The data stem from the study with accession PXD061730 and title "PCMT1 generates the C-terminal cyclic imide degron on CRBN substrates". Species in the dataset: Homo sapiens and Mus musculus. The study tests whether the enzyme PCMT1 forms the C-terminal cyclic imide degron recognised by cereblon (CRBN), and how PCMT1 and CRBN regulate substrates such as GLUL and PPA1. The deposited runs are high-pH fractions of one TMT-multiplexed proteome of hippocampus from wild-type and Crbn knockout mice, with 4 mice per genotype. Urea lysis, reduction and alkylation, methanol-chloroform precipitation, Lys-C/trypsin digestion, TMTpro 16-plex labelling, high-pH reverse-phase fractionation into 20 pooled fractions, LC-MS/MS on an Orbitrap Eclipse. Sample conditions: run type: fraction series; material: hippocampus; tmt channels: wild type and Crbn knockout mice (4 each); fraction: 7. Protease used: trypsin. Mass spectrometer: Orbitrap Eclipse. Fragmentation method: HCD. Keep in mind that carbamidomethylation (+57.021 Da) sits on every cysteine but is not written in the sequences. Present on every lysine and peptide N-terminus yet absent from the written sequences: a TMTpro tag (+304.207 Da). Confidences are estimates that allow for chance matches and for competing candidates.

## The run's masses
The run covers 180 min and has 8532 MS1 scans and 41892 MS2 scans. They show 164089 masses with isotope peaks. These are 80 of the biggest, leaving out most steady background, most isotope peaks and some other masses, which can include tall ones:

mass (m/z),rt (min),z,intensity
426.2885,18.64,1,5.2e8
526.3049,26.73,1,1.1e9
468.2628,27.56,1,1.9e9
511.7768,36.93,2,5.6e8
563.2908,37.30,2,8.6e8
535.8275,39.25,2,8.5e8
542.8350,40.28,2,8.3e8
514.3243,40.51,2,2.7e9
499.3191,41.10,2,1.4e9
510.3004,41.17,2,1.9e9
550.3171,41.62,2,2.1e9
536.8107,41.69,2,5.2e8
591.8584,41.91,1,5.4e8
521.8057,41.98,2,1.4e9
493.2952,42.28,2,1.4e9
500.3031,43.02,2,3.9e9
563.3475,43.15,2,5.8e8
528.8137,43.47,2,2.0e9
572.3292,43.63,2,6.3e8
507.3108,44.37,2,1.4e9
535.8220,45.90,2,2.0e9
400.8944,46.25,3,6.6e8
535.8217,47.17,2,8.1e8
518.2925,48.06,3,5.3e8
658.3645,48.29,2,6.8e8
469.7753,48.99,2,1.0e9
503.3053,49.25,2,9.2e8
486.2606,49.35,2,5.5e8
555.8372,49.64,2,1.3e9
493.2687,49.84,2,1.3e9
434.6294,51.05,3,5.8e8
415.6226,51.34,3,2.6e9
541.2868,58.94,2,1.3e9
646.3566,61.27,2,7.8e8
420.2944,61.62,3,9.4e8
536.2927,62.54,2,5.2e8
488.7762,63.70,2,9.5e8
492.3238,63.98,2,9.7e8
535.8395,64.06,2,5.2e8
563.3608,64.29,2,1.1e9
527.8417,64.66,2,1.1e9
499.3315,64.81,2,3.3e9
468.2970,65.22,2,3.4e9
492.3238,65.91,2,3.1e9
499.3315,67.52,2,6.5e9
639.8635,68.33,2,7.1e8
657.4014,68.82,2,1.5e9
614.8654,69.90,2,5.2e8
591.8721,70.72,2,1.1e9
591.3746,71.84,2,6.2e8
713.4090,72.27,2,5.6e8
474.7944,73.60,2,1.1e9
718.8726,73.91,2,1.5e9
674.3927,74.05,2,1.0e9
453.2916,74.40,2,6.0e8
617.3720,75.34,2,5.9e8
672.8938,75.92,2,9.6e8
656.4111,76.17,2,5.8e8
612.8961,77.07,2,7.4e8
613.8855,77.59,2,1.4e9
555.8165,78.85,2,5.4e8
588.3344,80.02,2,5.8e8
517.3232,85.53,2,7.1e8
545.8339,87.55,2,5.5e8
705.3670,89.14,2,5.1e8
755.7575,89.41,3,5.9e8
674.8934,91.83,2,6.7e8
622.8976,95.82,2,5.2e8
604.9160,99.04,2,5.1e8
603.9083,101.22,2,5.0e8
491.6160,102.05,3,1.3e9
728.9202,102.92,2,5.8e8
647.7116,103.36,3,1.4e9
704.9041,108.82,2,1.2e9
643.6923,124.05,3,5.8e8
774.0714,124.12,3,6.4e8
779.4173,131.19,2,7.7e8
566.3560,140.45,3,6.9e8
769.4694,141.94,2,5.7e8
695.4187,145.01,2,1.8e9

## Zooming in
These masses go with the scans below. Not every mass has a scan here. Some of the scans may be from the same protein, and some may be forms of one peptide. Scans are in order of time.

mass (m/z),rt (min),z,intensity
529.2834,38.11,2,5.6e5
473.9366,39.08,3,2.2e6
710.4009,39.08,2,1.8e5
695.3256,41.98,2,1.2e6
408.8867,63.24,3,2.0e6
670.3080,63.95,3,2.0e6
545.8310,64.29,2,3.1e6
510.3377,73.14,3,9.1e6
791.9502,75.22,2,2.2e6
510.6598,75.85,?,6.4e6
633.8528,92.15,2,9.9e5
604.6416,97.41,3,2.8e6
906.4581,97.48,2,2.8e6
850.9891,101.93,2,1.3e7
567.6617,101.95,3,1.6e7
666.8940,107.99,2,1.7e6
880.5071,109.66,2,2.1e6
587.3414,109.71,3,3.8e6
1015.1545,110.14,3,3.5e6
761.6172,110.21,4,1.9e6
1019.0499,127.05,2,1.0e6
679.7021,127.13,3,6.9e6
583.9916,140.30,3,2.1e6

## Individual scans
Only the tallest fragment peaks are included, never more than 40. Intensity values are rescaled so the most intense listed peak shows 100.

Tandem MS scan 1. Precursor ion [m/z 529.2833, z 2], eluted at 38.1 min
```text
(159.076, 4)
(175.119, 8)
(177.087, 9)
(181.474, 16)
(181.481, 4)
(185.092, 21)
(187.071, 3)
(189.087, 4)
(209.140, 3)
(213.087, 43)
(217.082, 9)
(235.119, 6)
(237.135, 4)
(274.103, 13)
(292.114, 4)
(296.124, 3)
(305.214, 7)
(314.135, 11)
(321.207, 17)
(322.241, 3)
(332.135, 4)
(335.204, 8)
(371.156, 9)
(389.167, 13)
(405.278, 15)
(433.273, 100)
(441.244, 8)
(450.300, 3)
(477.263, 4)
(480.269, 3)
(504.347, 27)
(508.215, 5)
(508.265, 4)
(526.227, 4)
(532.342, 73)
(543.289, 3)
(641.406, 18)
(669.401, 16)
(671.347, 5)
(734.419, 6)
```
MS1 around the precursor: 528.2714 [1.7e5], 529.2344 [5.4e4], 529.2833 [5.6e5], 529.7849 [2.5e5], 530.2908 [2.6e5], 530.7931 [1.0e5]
Top hit: QVHPDTG (0.98)
Protein: Histone H2B type 1-C/E/G (H2bc4, Q6ZWY9) (or a close relative)
Fragment ions: {"y2": 177.087, "y3": 292.114, "y4": 389.167, "y5": 526.227, "b1": 433.273, "b2": 532.342, "b3": 669.401, "b5++": 441.244, "y2-H2O": 159.076, "y3-H2O": 274.103, "y4-H2O": 371.156, "y5-H2O": 508.215, "a1": 405.278, "a2": 504.347, "a3": 641.406, "internal-PD-CO": 185.092, "internal-DT-CO": 189.087, "internal-VH-CO": 209.140, "internal-PD": 213.087, "internal-DT": 217.082, "internal-HP": 235.119, "internal-VH": 237.135, "internal-PDT-H2O": 296.124, "internal-PDT": 314.135, "cleaved tag": 305.214}

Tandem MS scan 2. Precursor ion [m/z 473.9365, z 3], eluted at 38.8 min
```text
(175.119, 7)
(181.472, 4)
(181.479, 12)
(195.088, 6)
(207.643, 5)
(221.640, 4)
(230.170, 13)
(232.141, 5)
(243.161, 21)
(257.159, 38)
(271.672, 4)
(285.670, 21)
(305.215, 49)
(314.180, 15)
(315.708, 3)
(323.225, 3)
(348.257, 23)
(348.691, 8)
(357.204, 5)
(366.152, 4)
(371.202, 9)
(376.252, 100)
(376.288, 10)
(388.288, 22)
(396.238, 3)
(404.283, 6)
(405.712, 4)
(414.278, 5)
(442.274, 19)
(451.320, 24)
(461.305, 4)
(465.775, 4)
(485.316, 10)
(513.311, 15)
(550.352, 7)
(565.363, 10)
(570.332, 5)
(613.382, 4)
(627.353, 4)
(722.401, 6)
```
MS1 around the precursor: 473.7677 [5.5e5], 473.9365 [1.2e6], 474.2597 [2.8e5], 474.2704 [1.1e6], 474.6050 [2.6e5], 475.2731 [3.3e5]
Top hit: AHGGNNNK (0.99)
Protein: Complement C1q-like protein 2 (C1ql2, Q8CFR0) (or a close relative)
Fragment ions: {"y1": 451.320, "y2": 565.363, "b1": 376.252, "b2": 513.311, "b2++": 257.159, "b3": 570.332, "b3++": 285.670, "b4": 627.353, "b4++": 314.180, "b5++": 371.202, "a1": 348.257, "a2": 485.316, "internal-HG": 195.088, "internal-HGGN": 366.152, "cleaved tag": 305.215}

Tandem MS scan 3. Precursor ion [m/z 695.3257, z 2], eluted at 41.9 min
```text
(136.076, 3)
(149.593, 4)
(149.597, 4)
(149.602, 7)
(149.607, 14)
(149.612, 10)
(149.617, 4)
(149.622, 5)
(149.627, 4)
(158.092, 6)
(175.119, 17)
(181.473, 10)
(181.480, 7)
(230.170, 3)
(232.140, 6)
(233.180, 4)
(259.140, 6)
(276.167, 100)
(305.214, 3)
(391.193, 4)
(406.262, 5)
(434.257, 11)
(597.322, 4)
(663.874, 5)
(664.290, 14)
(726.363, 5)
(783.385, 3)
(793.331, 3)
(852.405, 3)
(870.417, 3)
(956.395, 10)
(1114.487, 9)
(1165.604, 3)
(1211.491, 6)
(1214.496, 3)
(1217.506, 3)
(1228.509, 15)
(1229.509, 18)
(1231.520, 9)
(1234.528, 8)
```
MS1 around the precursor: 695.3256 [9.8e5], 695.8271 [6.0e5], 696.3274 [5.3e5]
Top hit: EYEGSEDTR (0.99)
Protein: Angiomotin (Amot, Q8VHG2)
Fragment ions: {"y1": 175.119, "y2": 276.167, "y3": 391.193, "y6": 664.290, "y7": 793.331, "y8": 956.395, "b1": 434.257, "b2": 597.322, "b3": 726.363, "b4": 783.385, "b5": 870.417, "b7": 1114.487, "y1-NH3": 158.092, "y2-NH3": 259.140, "b5-H2O": 852.405, "a1": 406.262, "imm(Y)": 136.076, "cleaved tag": 305.214}

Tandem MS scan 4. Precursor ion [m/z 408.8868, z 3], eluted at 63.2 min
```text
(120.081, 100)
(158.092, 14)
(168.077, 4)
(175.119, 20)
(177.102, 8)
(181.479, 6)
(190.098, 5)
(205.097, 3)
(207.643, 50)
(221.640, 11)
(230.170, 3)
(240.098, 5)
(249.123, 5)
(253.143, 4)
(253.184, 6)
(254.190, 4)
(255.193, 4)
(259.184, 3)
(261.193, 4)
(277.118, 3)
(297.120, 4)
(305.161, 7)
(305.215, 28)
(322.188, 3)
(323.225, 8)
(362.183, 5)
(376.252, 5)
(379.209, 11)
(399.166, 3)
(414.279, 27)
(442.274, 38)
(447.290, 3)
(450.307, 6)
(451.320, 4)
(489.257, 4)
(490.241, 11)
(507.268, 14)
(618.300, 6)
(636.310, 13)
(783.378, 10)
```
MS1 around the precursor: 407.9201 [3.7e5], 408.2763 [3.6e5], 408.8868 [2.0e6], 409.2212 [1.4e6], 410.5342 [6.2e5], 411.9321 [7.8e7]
Top hit: HFEQGFR (0.99)
Protein: Guanine nucleotide exchange factor DBS (Mcf2l, Q64096)
Fragment ions: {"y1": 175.119, "y2": 322.188, "y3": 379.209, "y4": 507.268, "y5": 636.310, "y6": 783.378, "b1": 442.274, "b1++": 221.640, "y1-NH3": 158.092, "y2-NH3": 305.161, "y3-NH3": 362.183, "y4-H2O": 489.257, "y4-NH3": 490.241, "y5-H2O": 618.300, "a1": 414.279, "internal-GF-CO": 177.102, "internal-GF": 205.097, "internal-FE-CO": 249.123, "internal-FE": 277.118, "imm(F)": 120.081, "cleaved tag": 305.215}

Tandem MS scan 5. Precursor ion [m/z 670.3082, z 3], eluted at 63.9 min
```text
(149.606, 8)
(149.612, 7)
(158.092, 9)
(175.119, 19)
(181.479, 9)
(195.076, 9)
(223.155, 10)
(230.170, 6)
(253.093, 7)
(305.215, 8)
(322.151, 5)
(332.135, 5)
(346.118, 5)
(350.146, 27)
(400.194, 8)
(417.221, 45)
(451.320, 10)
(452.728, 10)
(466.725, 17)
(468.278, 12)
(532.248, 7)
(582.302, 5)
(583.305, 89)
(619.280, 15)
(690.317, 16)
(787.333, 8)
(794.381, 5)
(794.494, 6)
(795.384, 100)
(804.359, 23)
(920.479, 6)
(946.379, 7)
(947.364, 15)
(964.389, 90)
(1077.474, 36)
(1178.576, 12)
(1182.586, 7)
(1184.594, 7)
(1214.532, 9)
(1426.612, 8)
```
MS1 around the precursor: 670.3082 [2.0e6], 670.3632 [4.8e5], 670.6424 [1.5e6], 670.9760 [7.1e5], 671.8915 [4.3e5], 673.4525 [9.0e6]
Top hit: YDPDHICNASDNAGR (0.99)
Protein: Protein adenylyltransferase SelO, mitochondrial (Selenoo, Q9DBC0)
Fragment ions: {"y1": 175.119, "y4": 417.221, "y5": 532.248, "y6": 619.280, "y7": 690.317, "y8": 804.359, "y9": 964.389, "y10": 1077.474, "y11": 1214.532, "y13": 1426.612, "b1": 468.278, "b2": 583.305, "b4": 795.384, "b5++": 466.725, "y1-NH3": 158.092, "y4-NH3": 400.194, "y8-NH3": 787.333, "y9-H2O": 946.379, "y9-NH3": 947.364, "internal-DH": 253.093, "internal-CNA": 346.118, "internal-PDH": 350.146, "cleaved tag": 305.215}

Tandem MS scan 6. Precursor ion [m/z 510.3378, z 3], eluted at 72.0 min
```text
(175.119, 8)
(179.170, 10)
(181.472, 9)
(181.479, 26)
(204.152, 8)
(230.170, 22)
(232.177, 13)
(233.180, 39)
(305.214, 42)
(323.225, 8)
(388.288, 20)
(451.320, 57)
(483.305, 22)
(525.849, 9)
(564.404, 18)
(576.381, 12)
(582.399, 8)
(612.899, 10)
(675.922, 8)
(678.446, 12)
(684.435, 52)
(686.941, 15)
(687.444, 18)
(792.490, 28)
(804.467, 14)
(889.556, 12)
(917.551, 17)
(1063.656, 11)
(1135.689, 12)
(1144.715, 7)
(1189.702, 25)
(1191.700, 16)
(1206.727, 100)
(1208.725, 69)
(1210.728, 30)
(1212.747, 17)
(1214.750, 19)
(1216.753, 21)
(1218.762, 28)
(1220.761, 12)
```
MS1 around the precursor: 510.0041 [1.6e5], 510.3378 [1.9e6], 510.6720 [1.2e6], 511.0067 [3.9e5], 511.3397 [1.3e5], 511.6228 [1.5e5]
Top hit: no reliable match

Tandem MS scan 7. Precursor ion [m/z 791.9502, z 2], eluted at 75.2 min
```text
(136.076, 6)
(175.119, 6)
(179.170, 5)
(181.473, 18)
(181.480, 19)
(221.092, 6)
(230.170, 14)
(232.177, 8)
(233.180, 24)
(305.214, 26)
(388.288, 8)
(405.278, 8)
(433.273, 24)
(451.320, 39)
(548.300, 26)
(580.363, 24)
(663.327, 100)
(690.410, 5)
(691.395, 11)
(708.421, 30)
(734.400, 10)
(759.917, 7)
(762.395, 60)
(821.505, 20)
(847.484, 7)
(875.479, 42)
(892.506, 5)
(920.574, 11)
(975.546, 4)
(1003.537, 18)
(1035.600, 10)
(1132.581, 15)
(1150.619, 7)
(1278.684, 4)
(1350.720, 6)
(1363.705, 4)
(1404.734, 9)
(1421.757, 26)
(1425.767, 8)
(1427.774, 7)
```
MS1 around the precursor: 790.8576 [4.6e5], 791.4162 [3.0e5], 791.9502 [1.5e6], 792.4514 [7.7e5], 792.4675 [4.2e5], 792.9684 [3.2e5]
Top hit: QDDVIQEK (0.99)
Protein: OTU domain-containing protein 7B (Otud7b, B2RUR8)
Fragment ions: {"y1": 451.320, "y2": 580.363, "y3": 708.421, "y4": 821.505, "y5": 920.574, "y6": 1035.600, "y7": 1150.619, "b1": 433.273, "b2": 548.300, "b3": 663.327, "b4": 762.395, "b5": 875.479, "b6": 1003.537, "b7": 1132.581, "y3-H2O": 690.410, "y3-NH3": 691.395, "a1": 405.278, "a4": 734.400, "a5": 847.484, "a6": 975.546, "cleaved tag": 305.214}

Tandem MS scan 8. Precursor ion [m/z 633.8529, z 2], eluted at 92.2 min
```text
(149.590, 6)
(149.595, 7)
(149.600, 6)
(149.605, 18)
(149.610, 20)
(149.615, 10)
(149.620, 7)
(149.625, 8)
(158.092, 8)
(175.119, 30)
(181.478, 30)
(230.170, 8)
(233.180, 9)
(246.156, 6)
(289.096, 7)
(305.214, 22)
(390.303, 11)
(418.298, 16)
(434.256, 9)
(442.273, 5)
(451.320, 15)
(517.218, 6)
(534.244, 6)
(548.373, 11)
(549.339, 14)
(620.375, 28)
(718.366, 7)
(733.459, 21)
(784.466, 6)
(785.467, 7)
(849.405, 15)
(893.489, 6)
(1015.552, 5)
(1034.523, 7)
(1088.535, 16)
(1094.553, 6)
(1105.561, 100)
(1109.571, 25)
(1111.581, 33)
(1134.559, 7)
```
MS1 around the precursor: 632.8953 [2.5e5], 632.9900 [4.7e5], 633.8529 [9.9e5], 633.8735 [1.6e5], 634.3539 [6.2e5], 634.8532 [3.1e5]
Top hit: IMALCQAR (0.99)
Protein: Translation factor Guf1, mitochondrial (Guf1, Q8C3X4)
Fragment ions: {"y1": 175.119, "y2": 246.156, "y4": 534.244, "y6": 718.366, "y7": 849.405, "b1": 418.298, "b2": 549.339, "b3": 620.375, "b4": 733.459, "b5": 893.489, "y1-NH3": 158.092, "y4-NH3": 517.218, "a1": 390.303, "cleaved tag": 305.214}

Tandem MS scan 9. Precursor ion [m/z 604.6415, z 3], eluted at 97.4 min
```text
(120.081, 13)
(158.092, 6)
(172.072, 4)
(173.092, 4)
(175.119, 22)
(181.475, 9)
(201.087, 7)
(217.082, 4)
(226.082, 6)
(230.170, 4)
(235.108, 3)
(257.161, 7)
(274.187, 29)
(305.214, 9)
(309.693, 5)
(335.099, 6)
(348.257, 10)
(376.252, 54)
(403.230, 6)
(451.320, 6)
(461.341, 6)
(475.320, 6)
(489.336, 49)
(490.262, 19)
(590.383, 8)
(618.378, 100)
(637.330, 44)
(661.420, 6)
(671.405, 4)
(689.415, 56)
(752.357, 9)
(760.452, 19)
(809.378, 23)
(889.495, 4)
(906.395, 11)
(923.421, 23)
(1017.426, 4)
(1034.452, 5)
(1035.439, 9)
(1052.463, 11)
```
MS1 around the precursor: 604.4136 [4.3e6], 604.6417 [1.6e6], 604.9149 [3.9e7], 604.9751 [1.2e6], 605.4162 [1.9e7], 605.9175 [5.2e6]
Top hit: AIEAAENGDFSEVR (0.99)
Protein: Protein adenylyltransferase SelO, mitochondrial (Selenoo, Q9DBC0)
Fragment ions: {"y1": 175.119, "y2": 274.187, "y3": 403.230, "y4": 490.262, "y5": 637.330, "y6": 752.357, "y7": 809.378, "y8": 923.421, "y9": 1052.463, "b1": 376.252, "b2": 489.336, "b3": 618.378, "b4": 689.415, "b5": 760.452, "b6": 889.495, "y1-NH3": 158.092, "y2-NH3": 257.161, "y8-NH3": 906.395, "y9-H2O": 1034.452, "y9-NH3": 1035.439, "b4-H2O": 671.405, "a1": 348.257, "a2": 461.341, "a3": 590.383, "a4": 661.420, "internal-NG": 172.072, "internal-EA-CO": 173.092, "internal-EA": 201.087, "internal-SE": 217.082, "internal-FS": 235.108, "imm(F)": 120.081, "cleaved tag": 305.214}

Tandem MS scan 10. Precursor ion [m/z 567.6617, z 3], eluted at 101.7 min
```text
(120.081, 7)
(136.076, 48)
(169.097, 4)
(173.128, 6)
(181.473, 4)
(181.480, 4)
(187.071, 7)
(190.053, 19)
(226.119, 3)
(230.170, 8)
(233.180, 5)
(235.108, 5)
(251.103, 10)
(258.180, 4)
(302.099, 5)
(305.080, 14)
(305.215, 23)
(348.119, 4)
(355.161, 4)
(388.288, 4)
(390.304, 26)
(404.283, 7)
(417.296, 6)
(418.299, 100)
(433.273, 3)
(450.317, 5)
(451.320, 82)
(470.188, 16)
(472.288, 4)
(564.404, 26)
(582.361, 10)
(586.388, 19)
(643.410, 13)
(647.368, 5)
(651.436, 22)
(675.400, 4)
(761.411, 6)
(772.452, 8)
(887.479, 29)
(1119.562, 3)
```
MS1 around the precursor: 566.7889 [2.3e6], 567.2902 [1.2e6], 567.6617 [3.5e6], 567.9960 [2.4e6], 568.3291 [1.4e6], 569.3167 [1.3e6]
Top hit: IPAGEDYSLK (0.99)
Protein: Protein SGT1 homolog (Sugt1, Q9CX34)
Fragment ions: {"y1": 451.320, "y2": 564.404, "y3": 651.436, "b1": 418.299, "b3": 586.388, "b4": 643.410, "b5": 772.452, "b6": 887.479, "b8-H2O": 1119.562, "a1": 390.304, "internal-PA": 169.097, "internal-GE": 187.071, "internal-PAG": 226.119, "internal-YS": 251.103, "internal-GED": 302.099, "internal-PAGE": 355.161, "internal-PAGED": 470.188, "imm(Y)": 136.076, "cleaved tag": 305.215}

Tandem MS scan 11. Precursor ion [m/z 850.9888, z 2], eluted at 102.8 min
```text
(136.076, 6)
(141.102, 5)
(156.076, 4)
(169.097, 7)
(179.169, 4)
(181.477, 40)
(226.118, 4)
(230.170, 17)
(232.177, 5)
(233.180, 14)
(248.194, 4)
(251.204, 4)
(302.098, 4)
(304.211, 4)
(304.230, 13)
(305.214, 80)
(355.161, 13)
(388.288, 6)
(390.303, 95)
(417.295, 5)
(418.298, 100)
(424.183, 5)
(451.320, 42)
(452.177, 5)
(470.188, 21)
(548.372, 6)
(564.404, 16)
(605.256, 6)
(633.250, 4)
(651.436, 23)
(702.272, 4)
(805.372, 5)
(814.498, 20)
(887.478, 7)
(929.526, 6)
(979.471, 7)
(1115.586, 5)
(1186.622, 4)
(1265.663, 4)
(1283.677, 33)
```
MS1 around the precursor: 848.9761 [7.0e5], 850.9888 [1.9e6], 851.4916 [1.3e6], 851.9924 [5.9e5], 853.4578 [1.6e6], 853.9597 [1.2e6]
The same neutral mass as scan 10, in a different charge state. The peaks in common include that scan's b1, b6, y1, y2 and y3.
Top hit: IPAGEDYSLK (0.99)
Protein: Protein SGT1 homolog (Sugt1, Q9CX34)
Fragment ions: {"y1": 451.320, "y2": 564.404, "y3": 651.436, "y4": 814.498, "y5": 929.526, "y7": 1115.586, "y8": 1186.622, "y9": 1283.677, "b1": 418.298, "b6": 887.478, "y9-H2O": 1265.663, "a1": 390.303, "internal-PA-CO": 141.102, "internal-PA": 169.097, "internal-PAG": 226.118, "internal-GED": 302.098, "internal-PAGE": 355.161, "internal-PAGED": 470.188, "internal-PAGEDY": 633.250, "imm(Y)": 136.076, "cleaved tag": 305.214}

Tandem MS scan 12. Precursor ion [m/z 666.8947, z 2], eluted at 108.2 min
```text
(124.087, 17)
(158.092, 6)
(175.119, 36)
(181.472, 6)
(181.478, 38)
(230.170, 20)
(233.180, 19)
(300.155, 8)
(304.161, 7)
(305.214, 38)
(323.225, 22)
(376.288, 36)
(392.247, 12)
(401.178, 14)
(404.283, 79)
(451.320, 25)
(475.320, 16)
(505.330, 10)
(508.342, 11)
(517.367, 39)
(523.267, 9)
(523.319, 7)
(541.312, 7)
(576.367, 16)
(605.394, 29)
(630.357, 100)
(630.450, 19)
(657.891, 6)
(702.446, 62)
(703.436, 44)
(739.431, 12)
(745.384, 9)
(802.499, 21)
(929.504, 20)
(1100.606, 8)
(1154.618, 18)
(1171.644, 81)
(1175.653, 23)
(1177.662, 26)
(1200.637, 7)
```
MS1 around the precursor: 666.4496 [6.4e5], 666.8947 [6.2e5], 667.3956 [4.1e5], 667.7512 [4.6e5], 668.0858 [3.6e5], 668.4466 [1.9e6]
Top hit: VALDVLNER (0.99)
Protein: PWWP domain-containing DNA repair factor 3A (Pwwp3a, Q6DID5)
Fragment ions: {"y1": 175.119, "y2": 304.161, "y5": 630.357, "y6": 745.384, "y8": 929.504, "b1": 404.283, "b2": 475.320, "b4": 703.436, "b5": 802.499, "y1-NH3": 158.092, "y3-NH3": 401.178, "a1": 376.288, "p-H2O++": 657.891, "internal-ALD": 300.155, "cleaved tag": 305.214}

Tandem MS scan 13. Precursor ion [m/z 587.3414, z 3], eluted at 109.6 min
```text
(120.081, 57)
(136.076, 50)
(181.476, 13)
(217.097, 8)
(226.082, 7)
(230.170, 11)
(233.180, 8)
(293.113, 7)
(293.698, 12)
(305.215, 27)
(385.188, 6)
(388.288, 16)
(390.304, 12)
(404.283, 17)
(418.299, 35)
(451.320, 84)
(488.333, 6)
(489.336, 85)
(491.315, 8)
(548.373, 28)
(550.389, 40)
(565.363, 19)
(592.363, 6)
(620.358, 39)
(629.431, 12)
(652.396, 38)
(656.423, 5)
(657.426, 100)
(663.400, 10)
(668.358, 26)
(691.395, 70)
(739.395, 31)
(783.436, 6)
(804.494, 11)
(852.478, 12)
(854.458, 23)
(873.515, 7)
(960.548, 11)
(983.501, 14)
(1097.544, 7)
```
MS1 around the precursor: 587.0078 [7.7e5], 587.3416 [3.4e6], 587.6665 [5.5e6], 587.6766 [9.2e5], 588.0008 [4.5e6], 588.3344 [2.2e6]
Top hit: VSEAYENLVK (0.99)
Protein: Angiomotin (Amot, Q8VHG2)
Fragment ions: {"y1": 451.320, "y2": 550.389, "b1": 404.283, "b2": 491.315, "b3": 620.358, "b4": 691.395, "b5": 854.458, "b6": 983.501, "b7": 1097.544, "a3": 592.363, "a4": 663.400, "imm(Y)": 136.076, "cleaved tag": 305.215}

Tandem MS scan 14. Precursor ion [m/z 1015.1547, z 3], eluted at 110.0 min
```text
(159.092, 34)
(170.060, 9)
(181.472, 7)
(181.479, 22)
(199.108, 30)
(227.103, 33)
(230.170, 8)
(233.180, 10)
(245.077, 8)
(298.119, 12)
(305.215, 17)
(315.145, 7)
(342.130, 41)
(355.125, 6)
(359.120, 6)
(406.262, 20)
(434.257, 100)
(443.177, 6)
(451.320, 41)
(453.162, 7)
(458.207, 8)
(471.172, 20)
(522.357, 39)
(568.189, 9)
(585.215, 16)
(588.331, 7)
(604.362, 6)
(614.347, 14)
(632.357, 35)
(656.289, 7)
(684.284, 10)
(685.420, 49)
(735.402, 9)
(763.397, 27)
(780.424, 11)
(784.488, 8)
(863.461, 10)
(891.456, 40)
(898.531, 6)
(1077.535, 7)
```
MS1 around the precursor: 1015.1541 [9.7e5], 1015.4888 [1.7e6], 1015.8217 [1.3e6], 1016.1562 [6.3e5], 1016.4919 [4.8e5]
Top hit: EPTMQWQEDPEPEDENVYAK (0.99)
Protein: NADH dehydrogenase [ubiquinone] 1 beta subcomplex subunit 11, mitochondrial (Ndufb11, O09111)
Fragment ions: {"y1": 451.320, "y2": 522.357, "y3": 685.420, "y4": 784.488, "y5": 898.531, "b1": 434.257, "b3": 632.357, "b4": 763.397, "b5": 891.456, "b6": 1077.535, "b3-H2O": 614.347, "a1": 406.262, "a3": 604.362, "a4": 735.402, "a5": 863.461, "internal-PT": 199.108, "internal-PE": 227.103, "internal-ED": 245.077, "internal-QW": 315.145, "internal-EDP": 342.130, "internal-DEN": 359.120, "internal-PTMQ": 458.207, "internal-EDPE": 471.172, "internal-PEDEN": 585.215, "internal-PEDENV": 684.284, "imm(W)": 159.092, "cleaved tag": 305.215}

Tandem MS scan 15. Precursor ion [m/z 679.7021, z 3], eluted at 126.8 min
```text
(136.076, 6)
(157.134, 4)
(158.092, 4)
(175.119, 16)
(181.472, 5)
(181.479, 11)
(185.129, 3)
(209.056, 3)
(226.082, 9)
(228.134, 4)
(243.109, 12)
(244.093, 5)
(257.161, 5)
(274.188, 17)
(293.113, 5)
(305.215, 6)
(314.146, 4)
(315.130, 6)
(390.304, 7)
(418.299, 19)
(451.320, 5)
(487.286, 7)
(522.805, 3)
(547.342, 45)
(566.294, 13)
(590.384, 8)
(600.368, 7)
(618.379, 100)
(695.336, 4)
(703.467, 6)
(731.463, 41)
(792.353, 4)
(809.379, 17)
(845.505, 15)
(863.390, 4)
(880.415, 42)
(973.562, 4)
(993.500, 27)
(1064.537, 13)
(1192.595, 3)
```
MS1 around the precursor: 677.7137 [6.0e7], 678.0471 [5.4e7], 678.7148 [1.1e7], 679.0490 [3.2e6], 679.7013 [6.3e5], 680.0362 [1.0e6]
Top hit: IEAINQAIANEYEVR (0.99)
Protein: Protein FAM98A (Fam98a, Q3TJZ6)
Fragment ions: {"y1": 175.119, "y2": 274.188, "y4": 566.294, "y5": 695.336, "y6": 809.379, "y7": 880.415, "y8": 993.500, "y9": 1064.537, "y10": 1192.595, "b1": 418.299, "b2": 547.342, "b3": 618.379, "b4": 731.463, "b5": 845.505, "b6": 973.562, "y1-NH3": 158.092, "y2-NH3": 257.161, "y6-NH3": 792.353, "y7-NH3": 863.390, "b3-H2O": 600.368, "a1": 390.304, "a3": 590.384, "a4": 703.467, "internal-AI-CO": 157.134, "internal-AI": 185.129, "internal-NE-H2O": 226.082, "internal-IN": 228.134, "internal-NQ": 243.109, "internal-NE": 244.093, "internal-EY": 293.113, "internal-NQA": 314.146, "internal-ANE": 315.130, "imm(Y)": 136.076, "cleaved tag": 305.215}

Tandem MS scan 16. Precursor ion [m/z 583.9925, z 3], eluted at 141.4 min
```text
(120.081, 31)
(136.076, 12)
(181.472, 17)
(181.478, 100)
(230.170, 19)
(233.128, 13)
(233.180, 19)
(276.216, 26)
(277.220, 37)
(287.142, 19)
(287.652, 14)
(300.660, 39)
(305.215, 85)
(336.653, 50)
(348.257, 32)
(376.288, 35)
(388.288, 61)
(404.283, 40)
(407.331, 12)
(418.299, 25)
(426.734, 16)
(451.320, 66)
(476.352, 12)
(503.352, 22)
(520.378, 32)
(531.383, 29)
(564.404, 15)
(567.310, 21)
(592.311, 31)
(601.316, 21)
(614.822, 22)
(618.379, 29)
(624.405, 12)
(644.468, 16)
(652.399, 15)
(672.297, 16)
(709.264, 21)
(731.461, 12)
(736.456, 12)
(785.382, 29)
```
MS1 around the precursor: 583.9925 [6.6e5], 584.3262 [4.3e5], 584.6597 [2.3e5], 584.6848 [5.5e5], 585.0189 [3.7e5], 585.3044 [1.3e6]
Top hit: unidentified

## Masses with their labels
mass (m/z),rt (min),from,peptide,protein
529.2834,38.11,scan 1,QVHPDTG,H2bc4 (or a close relative)
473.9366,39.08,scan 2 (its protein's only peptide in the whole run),AHGGNNNK,C1ql2 (or a close relative) (rests on one peptide)
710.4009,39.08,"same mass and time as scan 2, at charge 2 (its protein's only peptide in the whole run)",AHGGNNNK,C1ql2 (or a close relative) (rests on one peptide)
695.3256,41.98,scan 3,EYEGSEDTR,Amot
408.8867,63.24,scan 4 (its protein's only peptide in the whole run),HFEQGFR,Mcf2l (rests on one peptide)
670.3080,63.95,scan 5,YDPDHICNASDNAGR,Selenoo
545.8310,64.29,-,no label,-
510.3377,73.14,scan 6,no label,-
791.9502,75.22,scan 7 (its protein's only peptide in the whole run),QDDVIQEK,Otud7b (rests on one peptide)
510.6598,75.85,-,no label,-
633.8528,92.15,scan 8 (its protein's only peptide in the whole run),IMALCQAR,Guf1 (rests on one peptide)
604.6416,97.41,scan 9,AIEAAENGDFSEVR,Selenoo
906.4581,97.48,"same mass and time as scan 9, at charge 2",AIEAAENGDFSEVR,Selenoo
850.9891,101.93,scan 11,IPAGEDYSLK,Sugt1
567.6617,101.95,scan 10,IPAGEDYSLK,Sugt1
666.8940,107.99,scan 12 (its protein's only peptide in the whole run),VALDVLNER,Pwwp3a (rests on one peptide)
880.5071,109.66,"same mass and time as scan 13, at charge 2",VSEAYENLVK,Amot
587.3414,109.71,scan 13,VSEAYENLVK,Amot
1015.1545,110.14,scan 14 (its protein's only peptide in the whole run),EPTMQWQEDPEPEDENVYAK,Ndufb11 (rests on one peptide)
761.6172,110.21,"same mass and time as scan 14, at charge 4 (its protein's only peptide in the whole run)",EPTMQWQEDPEPEDENVYAK,Ndufb11 (rests on one peptide)
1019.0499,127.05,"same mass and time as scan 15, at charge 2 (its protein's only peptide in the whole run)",IEAINQAIANEYEVR,Fam98a (rests on one peptide)
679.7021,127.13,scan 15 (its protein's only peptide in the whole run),IEAINQAIANEYEVR,Fam98a (rests on one peptide)
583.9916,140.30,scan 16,no label,-

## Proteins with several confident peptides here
- Scans 3 and 13: 2 peptides of Angiomotin (Amot, Q8VHG2). These scans cover residues 451-460 and 505-513 of its 1126 residues.
- Scans 5 and 9: 2 peptides of Protein adenylyltransferase SelO, mitochondrial (Selenoo, Q9DBC0). These scans cover residues 361-375 and 605-618 of its 667 residues.